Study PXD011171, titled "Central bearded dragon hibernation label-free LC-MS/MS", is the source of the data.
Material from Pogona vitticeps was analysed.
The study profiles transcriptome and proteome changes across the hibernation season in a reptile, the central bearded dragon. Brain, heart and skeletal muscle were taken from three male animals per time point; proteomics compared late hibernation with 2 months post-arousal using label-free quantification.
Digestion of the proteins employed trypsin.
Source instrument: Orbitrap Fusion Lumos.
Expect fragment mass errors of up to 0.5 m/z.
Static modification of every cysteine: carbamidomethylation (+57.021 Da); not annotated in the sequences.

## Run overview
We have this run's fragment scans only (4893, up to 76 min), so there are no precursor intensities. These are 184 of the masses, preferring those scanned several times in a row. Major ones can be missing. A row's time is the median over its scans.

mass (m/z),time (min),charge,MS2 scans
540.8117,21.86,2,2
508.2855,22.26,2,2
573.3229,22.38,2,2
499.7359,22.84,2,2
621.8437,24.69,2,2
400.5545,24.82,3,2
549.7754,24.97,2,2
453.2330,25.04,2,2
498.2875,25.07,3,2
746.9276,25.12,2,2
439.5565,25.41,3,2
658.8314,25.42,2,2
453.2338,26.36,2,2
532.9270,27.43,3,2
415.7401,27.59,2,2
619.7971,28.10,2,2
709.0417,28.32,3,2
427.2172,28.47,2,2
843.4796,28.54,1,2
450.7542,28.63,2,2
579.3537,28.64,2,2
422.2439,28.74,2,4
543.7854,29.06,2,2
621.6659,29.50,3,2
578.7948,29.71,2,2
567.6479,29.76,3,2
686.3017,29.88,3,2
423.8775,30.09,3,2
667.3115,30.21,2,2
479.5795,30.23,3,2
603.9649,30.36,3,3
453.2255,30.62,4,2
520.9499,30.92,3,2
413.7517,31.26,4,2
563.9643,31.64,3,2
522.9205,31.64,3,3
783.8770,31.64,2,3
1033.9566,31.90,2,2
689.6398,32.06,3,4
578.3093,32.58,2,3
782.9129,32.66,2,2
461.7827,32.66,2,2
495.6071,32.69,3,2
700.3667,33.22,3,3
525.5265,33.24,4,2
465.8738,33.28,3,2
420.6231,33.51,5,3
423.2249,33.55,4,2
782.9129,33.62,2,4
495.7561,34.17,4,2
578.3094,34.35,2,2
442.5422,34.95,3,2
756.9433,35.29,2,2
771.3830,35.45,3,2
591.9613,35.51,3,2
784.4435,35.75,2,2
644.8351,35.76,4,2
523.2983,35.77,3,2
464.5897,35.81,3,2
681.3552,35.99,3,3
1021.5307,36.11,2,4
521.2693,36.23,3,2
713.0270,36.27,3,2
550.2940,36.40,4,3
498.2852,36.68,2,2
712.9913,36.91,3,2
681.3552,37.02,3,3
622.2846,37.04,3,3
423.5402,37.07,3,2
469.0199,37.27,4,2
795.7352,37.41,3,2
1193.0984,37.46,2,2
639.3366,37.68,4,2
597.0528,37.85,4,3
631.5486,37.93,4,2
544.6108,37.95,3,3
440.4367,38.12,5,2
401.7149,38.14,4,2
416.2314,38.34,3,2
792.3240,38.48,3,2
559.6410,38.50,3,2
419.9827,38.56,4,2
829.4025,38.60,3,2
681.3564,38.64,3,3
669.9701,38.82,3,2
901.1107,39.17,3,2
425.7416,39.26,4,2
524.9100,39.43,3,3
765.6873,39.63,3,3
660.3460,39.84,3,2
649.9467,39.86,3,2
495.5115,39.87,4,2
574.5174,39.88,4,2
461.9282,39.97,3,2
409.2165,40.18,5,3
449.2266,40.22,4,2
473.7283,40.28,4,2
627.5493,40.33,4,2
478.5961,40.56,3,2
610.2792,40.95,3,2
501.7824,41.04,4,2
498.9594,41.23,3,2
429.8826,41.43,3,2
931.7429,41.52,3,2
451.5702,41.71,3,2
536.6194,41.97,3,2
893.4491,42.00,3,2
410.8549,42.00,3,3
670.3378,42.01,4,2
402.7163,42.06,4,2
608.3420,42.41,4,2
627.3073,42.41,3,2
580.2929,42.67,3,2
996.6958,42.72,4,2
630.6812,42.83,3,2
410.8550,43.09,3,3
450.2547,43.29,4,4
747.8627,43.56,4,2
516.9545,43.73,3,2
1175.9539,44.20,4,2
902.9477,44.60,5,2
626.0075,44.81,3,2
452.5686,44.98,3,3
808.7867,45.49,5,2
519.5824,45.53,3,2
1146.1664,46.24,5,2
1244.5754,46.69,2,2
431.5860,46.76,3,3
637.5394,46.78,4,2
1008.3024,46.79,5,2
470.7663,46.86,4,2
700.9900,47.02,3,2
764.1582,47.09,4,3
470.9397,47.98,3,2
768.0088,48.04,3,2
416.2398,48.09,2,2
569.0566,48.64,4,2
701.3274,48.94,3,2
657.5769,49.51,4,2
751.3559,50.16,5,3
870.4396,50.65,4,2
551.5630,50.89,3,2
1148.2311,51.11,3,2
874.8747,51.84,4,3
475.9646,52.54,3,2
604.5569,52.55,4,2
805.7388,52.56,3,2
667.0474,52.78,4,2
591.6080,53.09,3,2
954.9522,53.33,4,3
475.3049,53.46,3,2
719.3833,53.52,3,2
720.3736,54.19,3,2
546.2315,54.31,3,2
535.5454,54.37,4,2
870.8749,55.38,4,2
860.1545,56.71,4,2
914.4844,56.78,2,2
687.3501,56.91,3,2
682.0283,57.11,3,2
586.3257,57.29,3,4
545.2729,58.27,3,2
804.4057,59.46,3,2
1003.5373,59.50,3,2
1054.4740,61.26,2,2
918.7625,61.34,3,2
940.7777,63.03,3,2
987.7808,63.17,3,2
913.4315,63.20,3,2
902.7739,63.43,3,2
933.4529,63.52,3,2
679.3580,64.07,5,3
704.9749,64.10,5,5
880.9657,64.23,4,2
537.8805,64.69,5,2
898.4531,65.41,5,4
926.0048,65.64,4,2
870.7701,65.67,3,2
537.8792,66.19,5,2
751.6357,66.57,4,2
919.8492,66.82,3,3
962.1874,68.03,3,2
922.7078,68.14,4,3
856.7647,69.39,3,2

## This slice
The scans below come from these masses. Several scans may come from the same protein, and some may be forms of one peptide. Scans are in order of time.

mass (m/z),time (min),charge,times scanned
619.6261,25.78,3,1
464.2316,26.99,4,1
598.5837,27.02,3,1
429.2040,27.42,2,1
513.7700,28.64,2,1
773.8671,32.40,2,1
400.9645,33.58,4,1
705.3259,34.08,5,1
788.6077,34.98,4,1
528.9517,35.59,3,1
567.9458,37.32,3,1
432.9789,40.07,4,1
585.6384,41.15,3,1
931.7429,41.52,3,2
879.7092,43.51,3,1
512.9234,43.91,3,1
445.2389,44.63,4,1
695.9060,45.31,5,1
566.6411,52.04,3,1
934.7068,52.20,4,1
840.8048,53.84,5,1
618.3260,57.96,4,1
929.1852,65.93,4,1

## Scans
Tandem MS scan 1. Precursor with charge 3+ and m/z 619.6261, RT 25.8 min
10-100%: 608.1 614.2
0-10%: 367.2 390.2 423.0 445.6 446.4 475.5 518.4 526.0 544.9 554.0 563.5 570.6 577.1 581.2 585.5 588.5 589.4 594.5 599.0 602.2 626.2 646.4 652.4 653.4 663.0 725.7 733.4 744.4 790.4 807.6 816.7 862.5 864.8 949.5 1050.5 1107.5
Top hit: QPSGYHHTSESQKSQR
Reliability: almost certain
Alternatives: none
Assignments:
390.2,y3
518.4,y4
733.4,y6
949.5,y8
1050.5,y9
526.0,y9^2+
594.5,y10^2+
663.0,y11^2+
816.7,y14^2+
652.4,b6-H2O
653.4,b6-H2O 13C

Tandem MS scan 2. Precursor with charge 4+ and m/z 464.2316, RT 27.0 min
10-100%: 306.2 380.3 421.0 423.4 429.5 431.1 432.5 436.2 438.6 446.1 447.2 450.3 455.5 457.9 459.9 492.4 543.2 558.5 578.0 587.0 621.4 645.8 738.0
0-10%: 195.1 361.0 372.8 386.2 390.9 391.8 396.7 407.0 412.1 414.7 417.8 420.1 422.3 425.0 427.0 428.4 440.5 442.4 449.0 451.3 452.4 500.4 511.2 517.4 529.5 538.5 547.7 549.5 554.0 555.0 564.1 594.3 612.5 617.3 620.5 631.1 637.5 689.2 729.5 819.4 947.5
Top hit: GHGQPSSQKKAQQADMR
Reliability: almost certain
Alternatives: none
Assignments:
306.2,y2
620.5,y5
819.4,y7
947.5,y8
538.5,y9^2+
645.8,y11^2+
431.1,y11^3+
738.0,y13^2+
195.1,b2
380.3,b4
554.0,b11^2+
492.4,y4 or y13^3+

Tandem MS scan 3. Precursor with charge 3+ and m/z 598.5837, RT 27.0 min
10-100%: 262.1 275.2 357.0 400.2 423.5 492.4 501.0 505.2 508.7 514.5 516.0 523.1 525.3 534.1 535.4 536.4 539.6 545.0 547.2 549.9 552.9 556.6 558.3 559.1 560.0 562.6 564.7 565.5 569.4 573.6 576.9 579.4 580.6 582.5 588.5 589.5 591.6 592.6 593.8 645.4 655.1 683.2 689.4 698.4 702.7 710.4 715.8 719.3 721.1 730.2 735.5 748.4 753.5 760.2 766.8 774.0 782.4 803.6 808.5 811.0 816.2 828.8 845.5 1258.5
Top hit: HHDDGSMSAEGRHDSR
Reliability: almost certain
Alternatives: none
Assignments:
262.1,y2
514.5,y4
573.6,y10^2+
645.4,y12^2+
702.7,y13^2+
760.2,y14^2+
828.8,y15^2+
552.9,y15^3+
275.2,b2
505.2,b4
562.6,b11^2+
766.8,b14^2+
710.4,y6-NH3
525.3,b10-H2O^2+
534.1,b10^2+ or a5
592.6,precursor-H2O^3+

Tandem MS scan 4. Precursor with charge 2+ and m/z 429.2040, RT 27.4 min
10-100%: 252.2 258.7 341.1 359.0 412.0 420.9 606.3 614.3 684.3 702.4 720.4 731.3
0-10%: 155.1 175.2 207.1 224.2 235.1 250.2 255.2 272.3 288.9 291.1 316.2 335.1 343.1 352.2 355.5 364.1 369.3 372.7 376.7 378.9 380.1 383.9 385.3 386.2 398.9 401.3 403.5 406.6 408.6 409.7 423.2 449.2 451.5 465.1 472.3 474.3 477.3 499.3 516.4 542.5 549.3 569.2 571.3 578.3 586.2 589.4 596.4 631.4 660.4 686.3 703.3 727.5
Top hit: HNGYNPR
Reliability: almost certain
Alternatives: none
Assignments:
175.2,y1
272.3,y2
386.2,y3
549.3,y4
606.3,y5
720.4,y6
252.2,b2
472.3,b4
586.2,b5
255.2,y2-NH3
589.4,y5-NH3
702.4,y6-H2O
235.1,b2-NH3
569.2,b5-NH3
224.2,a2

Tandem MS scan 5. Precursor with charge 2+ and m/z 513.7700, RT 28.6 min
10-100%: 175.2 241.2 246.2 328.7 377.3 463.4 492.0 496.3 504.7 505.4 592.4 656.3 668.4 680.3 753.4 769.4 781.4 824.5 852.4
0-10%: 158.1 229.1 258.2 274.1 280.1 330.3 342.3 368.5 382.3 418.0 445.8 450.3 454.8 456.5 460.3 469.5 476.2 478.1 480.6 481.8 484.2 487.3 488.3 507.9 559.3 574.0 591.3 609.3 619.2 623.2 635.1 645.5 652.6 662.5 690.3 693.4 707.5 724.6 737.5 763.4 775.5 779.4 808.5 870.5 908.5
Top hit: TRTYSATAR
Reliability: almost certain
Alternatives: none
Assignments:
175.2,y1
246.2,y2
668.4,y6
769.4,y7
463.4,y8^2+
258.2,b2
609.3,b5
680.3,b6
781.4,b7
852.4,b8
158.1,y1-NH3
229.1,y2-NH3
330.3,y3-NH3
487.3,y5-H2O
908.5,y8-NH3
241.2,b2-NH3
342.3,b3-NH3
591.3,b5-H2O
592.4,b5-NH3
662.5,b6-H2O
763.4,b7-H2O
824.5,a8
504.7,precursor-H2O^2+

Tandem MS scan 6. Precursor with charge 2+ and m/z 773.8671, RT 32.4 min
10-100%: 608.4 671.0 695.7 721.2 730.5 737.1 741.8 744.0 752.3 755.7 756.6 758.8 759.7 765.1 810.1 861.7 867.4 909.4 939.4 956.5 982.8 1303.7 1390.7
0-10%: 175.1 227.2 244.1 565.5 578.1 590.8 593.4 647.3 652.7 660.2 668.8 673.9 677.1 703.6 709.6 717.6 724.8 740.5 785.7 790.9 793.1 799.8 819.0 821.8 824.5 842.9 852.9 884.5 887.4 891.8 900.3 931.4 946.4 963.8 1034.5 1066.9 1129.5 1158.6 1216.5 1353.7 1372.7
Top hit: SRSSGYVSDKMSSR
Reliability: almost certain
Alternatives: none
Assignments:
175.1,y1
608.4,y5
810.1,y7
909.4,y8
1129.5,y10
565.5,y10^2+
1216.5,y11
1303.7,y12
652.7,y12^2+
730.5,y13^2+
737.1,b7
824.5,b8
939.4,b9
1372.7,b13
227.2,b2-NH3
765.1,precursor-H2O^2+

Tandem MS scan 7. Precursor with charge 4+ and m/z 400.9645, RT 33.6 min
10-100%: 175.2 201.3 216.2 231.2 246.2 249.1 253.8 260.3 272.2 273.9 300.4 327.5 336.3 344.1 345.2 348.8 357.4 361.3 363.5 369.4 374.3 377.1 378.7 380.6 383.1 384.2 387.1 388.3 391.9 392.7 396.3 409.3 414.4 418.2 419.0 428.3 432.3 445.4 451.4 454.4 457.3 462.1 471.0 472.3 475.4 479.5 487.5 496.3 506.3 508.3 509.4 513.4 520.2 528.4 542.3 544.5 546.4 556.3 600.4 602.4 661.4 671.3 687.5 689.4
Top hit: TM(+15.99)KHPTDLDASKIK
Reliability: almost certain
Alternatives: none
Assignments:
260.3,y2
475.4,y4
546.4,y5
661.4,y6
445.4,y8^2+
544.5,y10^2+
249.1,b2
377.1,b3
414.4,b7^2+
471.0,b8^2+
528.4,b9^2+
671.3,b12^2+

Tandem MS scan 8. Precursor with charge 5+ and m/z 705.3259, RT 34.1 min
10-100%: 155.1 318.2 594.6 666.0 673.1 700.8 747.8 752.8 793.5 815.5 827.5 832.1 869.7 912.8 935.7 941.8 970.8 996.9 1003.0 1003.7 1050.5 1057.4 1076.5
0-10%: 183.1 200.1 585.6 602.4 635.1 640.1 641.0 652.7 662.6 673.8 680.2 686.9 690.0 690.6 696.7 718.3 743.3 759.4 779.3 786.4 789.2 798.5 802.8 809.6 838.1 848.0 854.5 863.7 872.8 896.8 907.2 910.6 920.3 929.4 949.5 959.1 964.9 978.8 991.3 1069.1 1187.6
Compared with scan 1, this peptide measures about 1665.74 Da heavier. Shared peaks include scan 1's y8, y9 and y10^2+.
Top hit: AQPGYPSSEYSQQSRQPSGYHHTSESQKSQR
Reliability: almost certain
Alternatives: none
Assignments:
949.5,y8
1050.5,y9
1187.6,y10
594.6,y10^2+
700.8,y18^3+
786.4,y20^3+
815.5,y21^3+
869.7,y22^3+
912.8,y23^3+
941.8,y24^3+
970.8,y25^3+
1003.0,y26^3+
1057.4,y27^3+
1076.5,y28^3+
200.1,b2
183.1,b2-NH3

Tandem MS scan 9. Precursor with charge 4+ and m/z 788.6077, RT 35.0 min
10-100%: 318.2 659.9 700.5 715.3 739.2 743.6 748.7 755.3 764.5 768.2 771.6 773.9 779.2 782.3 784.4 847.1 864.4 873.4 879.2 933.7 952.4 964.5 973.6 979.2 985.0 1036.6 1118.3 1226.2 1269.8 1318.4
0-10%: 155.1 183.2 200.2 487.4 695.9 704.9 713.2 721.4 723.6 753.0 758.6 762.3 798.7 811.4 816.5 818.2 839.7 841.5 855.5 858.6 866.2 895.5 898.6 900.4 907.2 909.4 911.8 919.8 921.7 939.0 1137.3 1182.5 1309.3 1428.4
Against scan 8, the neutral mass is about 371.19 Da lighter. Shared peaks include that scan's b2. Shifted by that mass, divided by the ion's charge: scan 8's y10 to 816.5 (y7 here), y25^3+ to 847.1 (y22^3+ here), y26^3+ to 879.2 (y23^3+ here), y27^3+ to 933.7 (y24^3+ here), y28^3+ to 952.4 (y25^3+ here).
Top hit: AQPGYPSSEYSQQSRQPSGYHHTSESQK
Reliability: almost certain
Alternatives: none
Assignments:
816.5,y7
743.6,y13^2+
1036.6,y18^2+
1118.3,y19^2+
1182.5,y20^2+
1226.2,y21^2+
1269.8,y22^2+
847.1,y22^3+
1318.4,y23^2+
879.2,y23^3+
933.7,y24^3+
1428.4,y25^2+
952.4,y25^3+
985.0,y26^3+
200.2,b2
1309.3,y23-H2O^2+
183.2,b2-NH3
900.4,b9-NH3
784.4,precursor-H2O^4+

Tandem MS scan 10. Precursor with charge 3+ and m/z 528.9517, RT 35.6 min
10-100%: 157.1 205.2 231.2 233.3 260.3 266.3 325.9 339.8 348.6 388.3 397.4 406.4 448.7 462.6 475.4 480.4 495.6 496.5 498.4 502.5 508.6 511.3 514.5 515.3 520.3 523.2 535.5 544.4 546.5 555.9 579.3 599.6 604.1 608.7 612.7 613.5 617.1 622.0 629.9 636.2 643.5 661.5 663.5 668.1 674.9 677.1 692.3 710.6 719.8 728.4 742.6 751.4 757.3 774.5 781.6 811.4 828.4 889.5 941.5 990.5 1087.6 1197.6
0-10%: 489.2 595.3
Relative to scan 7, this peptide measures about 16.00 Da lighter. Recurring here: scan 7's y2, y4, y5, y6 and y10^2+. Shifted by that mass, divided by the ion's charge: scan 7's b2 to 233.3, b7^2+ to 406.4, b9^2+ to 520.3, b12^2+ to 663.5.
Top hit: TMKHPTDLDASKIK
Reliability: almost certain
Alternatives: none
Assignments:
260.3,y2
475.4,y4
546.5,y5
661.5,y6
774.5,y7
889.5,y8
990.5,y9
1087.6,y10
544.4,y10^2+
677.1,y12^2+
742.6,y13^2+
233.3,b2
498.4,b4
595.3,b5
811.4,b7
406.4,b7^2+
520.3,b9^2+
555.9,b10^2+
1197.6,b11
599.6,b11^2+
663.5,b12^2+
643.5,y6-H2O
604.1,y11-H2O^2+
668.1,y12-H2O^2+
397.4,b7-H2O^2+
511.3,b9-H2O^2+
205.2,a2
480.4,b13^3+ or b4-H2O
523.2,precursor-H2O^3+

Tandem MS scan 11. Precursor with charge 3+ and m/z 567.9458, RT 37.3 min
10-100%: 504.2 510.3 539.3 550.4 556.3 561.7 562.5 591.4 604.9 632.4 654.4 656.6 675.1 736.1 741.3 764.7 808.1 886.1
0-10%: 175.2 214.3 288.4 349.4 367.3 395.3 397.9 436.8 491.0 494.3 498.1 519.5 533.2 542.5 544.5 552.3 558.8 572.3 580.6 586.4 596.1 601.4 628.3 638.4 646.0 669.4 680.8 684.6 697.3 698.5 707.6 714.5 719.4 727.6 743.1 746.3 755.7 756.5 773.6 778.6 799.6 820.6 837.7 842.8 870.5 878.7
Top hit: SSGYVSDKMSSREIR
Reliability: almost certain
Alternatives: none
Assignments:
561.7,y9^2+
604.9,y10^2+
654.4,y11^2+
436.8,y11^3+
736.1,y12^2+
808.1,y14^2+
539.3,y14^3+
395.3,b4
494.3,b5
707.6,b13^2+
175.2,y1 or b2
510.3,y13^3+ or b14^3+
556.3,y4-NH3 or b11-H2O^2+
764.7,y13^2+ or b14^2+

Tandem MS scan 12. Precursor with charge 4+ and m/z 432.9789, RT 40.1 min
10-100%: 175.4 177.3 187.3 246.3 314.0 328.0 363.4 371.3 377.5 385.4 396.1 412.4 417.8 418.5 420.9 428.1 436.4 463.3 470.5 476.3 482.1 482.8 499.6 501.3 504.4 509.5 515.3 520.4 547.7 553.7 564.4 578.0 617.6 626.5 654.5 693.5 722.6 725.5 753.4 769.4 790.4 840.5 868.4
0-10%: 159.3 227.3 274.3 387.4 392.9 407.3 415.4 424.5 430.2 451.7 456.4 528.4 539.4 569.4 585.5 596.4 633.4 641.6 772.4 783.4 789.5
Top hit: ADVGHRGFVPEKNFR
Reliability: almost certain
Alternatives: none
Assignments:
175.4,y1
436.4,y3
564.4,y4
790.4,y6
396.1,y6^2+
722.6,y12^2+
482.1,y12^3+
515.3,y13^3+
553.7,y14^3+
840.5,b8
420.9,b8^2+
470.5,b9^2+
693.5,y5 or b7

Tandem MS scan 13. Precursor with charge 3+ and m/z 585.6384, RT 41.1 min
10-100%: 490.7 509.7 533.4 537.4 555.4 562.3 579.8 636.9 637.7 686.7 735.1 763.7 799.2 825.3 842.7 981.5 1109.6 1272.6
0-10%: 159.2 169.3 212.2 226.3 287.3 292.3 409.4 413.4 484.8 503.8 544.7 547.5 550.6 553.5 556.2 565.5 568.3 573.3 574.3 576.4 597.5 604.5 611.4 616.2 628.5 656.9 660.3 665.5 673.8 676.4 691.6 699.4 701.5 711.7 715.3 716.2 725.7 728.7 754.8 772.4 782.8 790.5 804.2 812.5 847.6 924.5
Top hit: ASAGPVYKGVCKQFSR
Reliability: almost certain
Alternatives: none
Assignments:
409.4,y3
537.4,y4
665.5,y5
825.3,y6
413.4,y6^2+
924.5,y7
981.5,y8
1109.6,y9
555.4,y9^2+
1272.6,y10
636.9,y10^2+
686.7,y11^2+
735.1,y12^2+
490.7,y12^3+
763.7,y13^2+
509.7,y13^3+
799.2,y14^2+
533.4,y14^3+
842.7,y15^2+
562.3,y15^3+
159.2,b2
287.3,b4
212.2,b3-H2O
579.8,precursor-H2O^3+

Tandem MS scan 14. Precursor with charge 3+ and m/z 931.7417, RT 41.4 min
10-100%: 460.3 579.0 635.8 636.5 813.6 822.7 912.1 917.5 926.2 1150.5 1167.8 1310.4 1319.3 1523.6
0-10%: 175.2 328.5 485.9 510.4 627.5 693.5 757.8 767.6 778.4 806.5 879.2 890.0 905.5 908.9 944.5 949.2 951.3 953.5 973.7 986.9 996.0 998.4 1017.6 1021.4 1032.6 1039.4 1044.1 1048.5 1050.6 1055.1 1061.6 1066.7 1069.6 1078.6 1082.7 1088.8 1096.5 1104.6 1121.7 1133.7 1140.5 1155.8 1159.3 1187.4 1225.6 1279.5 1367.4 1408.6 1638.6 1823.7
Top hit: RSTDCSVQTDEEDNGEWEQPVRR
Reliability: almost certain
Alternatives: none
Assignments:
175.2,y1
328.5,y5^2+
485.9,y7^2+
579.0,y9^2+
635.8,y10^2+
693.5,y11^2+
757.8,y12^2+
822.7,y13^2+
1044.1,y17^2+
1167.8,y19^2+
1319.3,y22^2+
460.3,b4
806.5,b7
1150.5,b10
1279.5,b11
1408.6,b12
1523.6,b13
1823.7,b16
912.1,b16^2+
510.4,y4-NH3
953.5,y7-NH3
813.6,y13-H2O^2+
1078.6,y18-H2O^2+
917.5,b8-NH3
778.4,a7
1310.4,b22^2+ or y22-H2O^2+

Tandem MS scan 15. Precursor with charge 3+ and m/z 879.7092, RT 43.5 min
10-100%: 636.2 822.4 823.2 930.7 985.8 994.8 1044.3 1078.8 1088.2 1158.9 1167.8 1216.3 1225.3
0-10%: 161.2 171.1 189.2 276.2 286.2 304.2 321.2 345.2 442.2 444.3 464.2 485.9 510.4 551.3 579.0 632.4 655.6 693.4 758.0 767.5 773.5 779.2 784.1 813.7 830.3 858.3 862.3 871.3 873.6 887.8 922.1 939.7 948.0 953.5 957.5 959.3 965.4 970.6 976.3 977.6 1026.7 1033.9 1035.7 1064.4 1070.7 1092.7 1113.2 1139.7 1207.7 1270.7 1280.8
Relative to scan 14, this peptide measures about 156.10 Da lighter. The peaks in common include scan 14's y7^2+, y9^2+, y10^2+, y11^2+, y12^2+, y13^2+, y17^2+ and y19^2+. Shifted by that mass: that scan's b4 to 304.2 (b3 here).
Top hit: STDCSVQTDEEDNGEWEQPVRR
Reliability: almost certain
Alternatives: none
Assignments:
655.6,y5
970.6,y7
485.9,y7^2+
579.0,y9^2+
1270.7,y10
636.2,y10^2+
693.4,y11^2+
758.0,y12^2+
822.4,y13^2+
930.7,y15^2+
994.8,y16^2+
1044.3,y17^2+
1167.8,y19^2+
1225.3,y20^2+
189.2,b2
304.2,b3
464.2,b4
551.3,b5
510.4,y4-NH3
767.5,y6-NH3
953.5,y7-NH3
985.8,y16-H2O^2+
1078.8,y18-H2O^2+
1158.9,y19-H2O^2+
1216.3,y20-H2O^2+
171.1,b2-H2O
286.2,b3-H2O
977.6,b9-NH3
161.2,a2

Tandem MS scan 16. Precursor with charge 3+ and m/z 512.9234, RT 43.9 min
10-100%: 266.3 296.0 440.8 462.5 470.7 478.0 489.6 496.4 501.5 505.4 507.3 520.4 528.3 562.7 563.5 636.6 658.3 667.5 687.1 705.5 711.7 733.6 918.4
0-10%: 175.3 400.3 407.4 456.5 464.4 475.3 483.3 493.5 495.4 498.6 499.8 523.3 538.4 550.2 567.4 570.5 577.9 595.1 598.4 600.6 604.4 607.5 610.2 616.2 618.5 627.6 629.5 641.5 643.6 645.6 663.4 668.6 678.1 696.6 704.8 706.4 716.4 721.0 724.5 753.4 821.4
Top hit: AGHFDERYVLSSR
Reliability: almost certain
Alternatives: none
Assignments:
462.5,y4
724.5,y6
440.8,y7^2+
505.4,y8^2+
562.7,y9^2+
636.6,y10^2+
470.7,y11^3+
733.6,y12^2+
266.3,b3
528.3,b5
407.4,b7^2+
538.4,b9^2+
595.1,b10^2+
496.4,y8-H2O^2+
507.3,precursor-H2O^3+

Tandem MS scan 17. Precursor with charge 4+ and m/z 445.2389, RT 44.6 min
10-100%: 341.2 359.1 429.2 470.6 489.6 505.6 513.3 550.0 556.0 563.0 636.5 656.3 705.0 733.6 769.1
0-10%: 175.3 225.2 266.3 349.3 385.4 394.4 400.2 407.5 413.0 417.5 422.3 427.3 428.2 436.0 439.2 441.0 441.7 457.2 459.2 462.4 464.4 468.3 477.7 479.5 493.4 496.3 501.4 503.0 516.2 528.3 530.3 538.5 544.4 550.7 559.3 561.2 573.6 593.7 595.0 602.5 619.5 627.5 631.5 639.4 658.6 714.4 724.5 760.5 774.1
Relative to scan 16, this peptide measures about 241.18 Da heavier. The peaks in common include scan 16's y4, y6, y8^2+, y9^2+, y10^2+, y11^3+ and y12^2+.
Top hit: IKAGHFDERYVLSSR
Reliability: almost certain
Alternatives: none
Assignments:
349.3,y3
462.4,y4
724.5,y6
505.6,y8^2+
563.0,y9^2+
636.5,y10^2+
705.0,y11^2+
470.6,y11^3+
733.6,y12^2+
769.1,y13^2+
513.3,y13^3+
556.0,y14^3+
544.4,y5-NH3
489.6,y12^3+ or b5-H2O

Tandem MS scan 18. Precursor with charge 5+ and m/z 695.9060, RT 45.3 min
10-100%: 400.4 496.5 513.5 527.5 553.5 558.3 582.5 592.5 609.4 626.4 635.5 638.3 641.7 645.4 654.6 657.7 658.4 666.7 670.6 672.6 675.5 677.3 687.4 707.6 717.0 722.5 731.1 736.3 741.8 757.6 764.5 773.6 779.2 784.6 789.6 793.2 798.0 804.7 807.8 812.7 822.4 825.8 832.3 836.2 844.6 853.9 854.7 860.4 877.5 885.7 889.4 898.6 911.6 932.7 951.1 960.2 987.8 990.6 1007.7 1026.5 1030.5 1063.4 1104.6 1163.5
Top hit: ASIKHTYHDYDEPPDEDLWHHDDYSHPR
Reliability: almost certain
Alternatives: none
Assignments:
889.4,y7
1026.5,y8
1163.5,y9
582.5,y9^2+
675.5,y10^2+
789.6,y12^2+
911.6,y14^2+
960.2,y15^2+
400.4,b4
638.3,b6
527.5,b9^2+
731.1,b12^2+
885.7,b15^2+
1007.7,b17^2+

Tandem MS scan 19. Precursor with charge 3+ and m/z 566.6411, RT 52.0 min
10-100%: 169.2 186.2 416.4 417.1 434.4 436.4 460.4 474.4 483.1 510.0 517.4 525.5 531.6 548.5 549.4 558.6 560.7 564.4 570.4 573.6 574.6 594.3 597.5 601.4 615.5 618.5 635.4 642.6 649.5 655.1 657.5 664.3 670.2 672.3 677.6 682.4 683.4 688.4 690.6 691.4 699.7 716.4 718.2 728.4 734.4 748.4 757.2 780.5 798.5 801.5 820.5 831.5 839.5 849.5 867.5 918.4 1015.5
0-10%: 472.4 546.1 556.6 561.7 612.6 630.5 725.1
Top hit: GQDIRIPSPVAQFRN
Reliability: almost certain
Alternatives: none
Assignments:
436.4,y3
564.4,y4
635.4,y5
734.4,y6
831.5,y7
416.4,y7^2+
918.4,y8
1015.5,y9
699.7,y12^2+
757.2,y13^2+
186.2,b2
570.4,b5
683.4,b6
780.5,b7
867.5,b8
434.4,b8^2+
483.1,b9^2+
849.5,b8-H2O
560.7,precursor-H2O^3+

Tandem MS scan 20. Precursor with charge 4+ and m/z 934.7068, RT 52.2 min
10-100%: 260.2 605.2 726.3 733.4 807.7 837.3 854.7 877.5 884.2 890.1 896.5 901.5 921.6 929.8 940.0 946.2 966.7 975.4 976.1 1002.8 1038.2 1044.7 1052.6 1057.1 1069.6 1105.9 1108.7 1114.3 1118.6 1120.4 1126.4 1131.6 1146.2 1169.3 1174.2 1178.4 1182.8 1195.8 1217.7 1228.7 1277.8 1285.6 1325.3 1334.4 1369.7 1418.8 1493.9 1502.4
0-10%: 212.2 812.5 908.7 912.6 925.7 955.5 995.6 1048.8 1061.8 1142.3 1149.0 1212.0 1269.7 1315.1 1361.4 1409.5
Top hit: NTQNFKPAPAPNTQNYATYREGYNVYGTESVKI
Reliability: almost certain
Alternatives: none
Assignments:
260.2,y2
896.5,y8
995.6,y9
940.0,y16^2+
975.4,y17^2+
1057.1,y18^2+
1114.3,y19^2+
1178.4,y20^2+
1228.7,y21^2+
1285.6,y22^2+
1334.4,y23^2+
890.1,y23^3+
1369.7,y24^2+
946.2,y25^3+
1044.7,y28^3+
605.2,b5
901.5,b8
1069.6,b10
929.8,b17^2+
1061.8,b19^2+
966.7,y17-H2O^2+
1169.3,y20-H2O^2+
1325.3,y23-H2O^2+
733.4,y7 or b6
812.5,b15^2+ or b7-H2O
1052.6,b10-NH3 or b19-H2O^2+
1502.4,y27^2+ or b26^2+

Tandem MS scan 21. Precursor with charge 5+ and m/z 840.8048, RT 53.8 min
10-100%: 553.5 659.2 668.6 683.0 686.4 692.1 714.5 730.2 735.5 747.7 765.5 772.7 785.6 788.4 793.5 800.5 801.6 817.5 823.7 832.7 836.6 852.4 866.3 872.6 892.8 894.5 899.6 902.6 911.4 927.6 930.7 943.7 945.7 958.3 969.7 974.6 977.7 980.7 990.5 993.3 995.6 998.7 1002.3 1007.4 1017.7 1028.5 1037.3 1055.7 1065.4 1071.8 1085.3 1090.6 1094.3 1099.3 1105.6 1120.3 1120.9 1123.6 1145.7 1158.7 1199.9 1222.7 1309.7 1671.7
Top hit: HSDSSAESKQDSSTKGVASIAIQTISDCSVQTEPDQLHR
Reliability: almost certain
Alternatives: none
Assignments:
553.5,y4
765.5,y6
894.5,y7
995.6,y8
1123.6,y9
1222.7,y10
1309.7,y11
735.5,y12^2+
1671.7,y14
836.6,y14^2+
943.7,y16^2+
800.5,y21^3+
714.5,b7
788.4,b15^2+
945.7,b19^2+
1002.3,b20^2+
1037.3,b21^2+
1094.3,b22^2+
772.7,b23^3+
1028.5,b21-H2O^2+
668.6,y5 or b20^3+
911.4,b9-H2O or b27^3+
1199.9,y21^2+ or b24-H2O^2+

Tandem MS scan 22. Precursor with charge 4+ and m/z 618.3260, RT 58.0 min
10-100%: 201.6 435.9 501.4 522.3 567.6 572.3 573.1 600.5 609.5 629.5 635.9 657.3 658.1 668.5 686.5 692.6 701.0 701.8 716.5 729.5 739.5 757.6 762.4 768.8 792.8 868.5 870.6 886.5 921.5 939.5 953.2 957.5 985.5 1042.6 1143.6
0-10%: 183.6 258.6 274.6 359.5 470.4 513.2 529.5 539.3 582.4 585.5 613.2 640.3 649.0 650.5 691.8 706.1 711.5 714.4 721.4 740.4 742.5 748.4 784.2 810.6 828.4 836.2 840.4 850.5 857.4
Top hit: EVEKVTAEALSGLTGDLAGKYYR
Reliability: almost certain
Alternatives: none
Assignments:
501.4,y3
870.6,y7
435.9,y7^2+
985.5,y8
1042.6,y9
1143.6,y10
657.3,y12^2+
701.0,y13^2+
585.5,b5
886.5,b8
957.5,b9
921.5,b19^2+
868.5,b8-H2O
939.5,b9-H2O
729.5,a7
572.3,y16^3+ or y10^2+
668.5,b6-H2O or y5-H2O
686.5,y5 or b6
706.1,b14-H2O^2+ or b21-H2O^3+
739.5,b7-H2O or y6-H2O
748.4,y21^3+ or y14-H2O^2+
757.6,y14^2+ or y6

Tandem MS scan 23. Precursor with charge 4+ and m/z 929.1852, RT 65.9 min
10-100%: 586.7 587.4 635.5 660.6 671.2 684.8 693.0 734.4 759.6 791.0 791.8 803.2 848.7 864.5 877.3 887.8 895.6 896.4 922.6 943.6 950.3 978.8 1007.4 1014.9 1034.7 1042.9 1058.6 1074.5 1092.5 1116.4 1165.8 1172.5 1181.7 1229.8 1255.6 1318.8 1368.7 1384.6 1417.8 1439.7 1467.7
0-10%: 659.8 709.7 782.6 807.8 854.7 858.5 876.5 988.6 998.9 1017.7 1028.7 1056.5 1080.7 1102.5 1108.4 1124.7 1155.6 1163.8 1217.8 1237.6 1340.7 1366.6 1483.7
Top hit: TVGM(+15.99)VAGDEESYEVFAGLFDPVIEERHNGYNPR
Reliability: highly likely
Alternatives: none
Assignments:
791.0,y13^2+
978.8,y16^2+
1007.4,y17^2+
1042.9,y18^2+
876.5,b9
1092.5,b11
1255.6,b12
988.6,b10-NH3
1074.5,b11-H2O
1237.6,b12-H2O
693.0,y11^2+ or b13^2+
1116.4,y19^2+ or b21^2+
1165.8,y20^2+ or b22^2+
1366.6,b13-H2O or y11-H2O
1384.6,b13 or y11
1483.7,b14 or y12

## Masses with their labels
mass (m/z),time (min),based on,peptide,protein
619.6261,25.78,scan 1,QPSGYHHTSESQKSQR,BSN
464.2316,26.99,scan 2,GHGQPSSQKKAQQADMR,BSN
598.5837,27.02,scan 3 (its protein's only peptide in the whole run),HHDDGSMSAEGRHDSR,SPP1 (rests on one peptide)
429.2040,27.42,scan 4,HNGYNPR,CKMT1A
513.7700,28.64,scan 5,TRTYSATAR,CSDC2
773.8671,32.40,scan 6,SRSSGYVSDKMSSR,BSN
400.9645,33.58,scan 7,TM(+15.99)KHPTDLDASKIK,CKMT1A
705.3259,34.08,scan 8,AQPGYPSSEYSQQSRQPSGYHHTSESQKSQR,BSN
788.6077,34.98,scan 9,AQPGYPSSEYSQQSRQPSGYHHTSESQK,BSN
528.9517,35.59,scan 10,TMKHPTDLDASKIK,CKMT1A
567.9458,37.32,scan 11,SSGYVSDKMSSREIR,BSN
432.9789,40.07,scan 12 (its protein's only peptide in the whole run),ADVGHRGFVPEKNFR,THRAP3 (rests on one peptide)
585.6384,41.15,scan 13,ASAGPVYKGVCKQFSR,CSDC2
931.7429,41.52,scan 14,RSTDCSVQTDEEDNGEWEQPVRR,BSN
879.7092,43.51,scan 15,STDCSVQTDEEDNGEWEQPVRR,BSN
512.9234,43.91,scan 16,AGHFDERYVLSSR,CKMT1A
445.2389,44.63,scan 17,IKAGHFDERYVLSSR,CKMT1A
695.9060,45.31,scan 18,ASIKHTYHDYDEPPDEDLWHHDDYSHPR,BSN
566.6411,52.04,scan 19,GQDIRIPSPVAQFRN,CKMT1A
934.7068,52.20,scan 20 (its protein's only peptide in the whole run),NTQNFKPAPAPNTQNYATYREGYNVYGTESVKI,GRIA3 (rests on one peptide)
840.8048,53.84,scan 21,HSDSSAESKQDSSTKGVASIAIQTISDCSVQTEPDQLHR,BSN
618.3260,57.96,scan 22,EVEKVTAEALSGLTGDLAGKYYR,CKMT1A
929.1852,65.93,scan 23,TVGM(+15.99)VAGDEESYEVFAGLFDPVIEERHNGYNPR,CKMT1A

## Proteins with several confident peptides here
- Scans 1, 2, 6, 8, 9, 11, 14, 15, 18 and 21: 10 peptides of Protein bassoon isoform X1 (BSN, A0ABM5FKL8). These scans cover residues 2649-2671, 2679-2717, 3511-3527, 3675-3702 and 3748-3795 of its 4044 residues.
- Scans 4, 7, 10, 16, 17, 19, 22 and 23: 7 peptides of Creatine kinase U-type, mitochondrial (CKMT1A, A0ABM5EZ09). These scans cover residues 105-164, 187-209 and 404-418 of its 418 residues.
- Scans 5 and 13: 2 peptides of Cold shock domain-containing protein C2 isoform X1 (CSDC2, A0A6J0T4J4). These scans cover residues 83-107 of its 182 residues.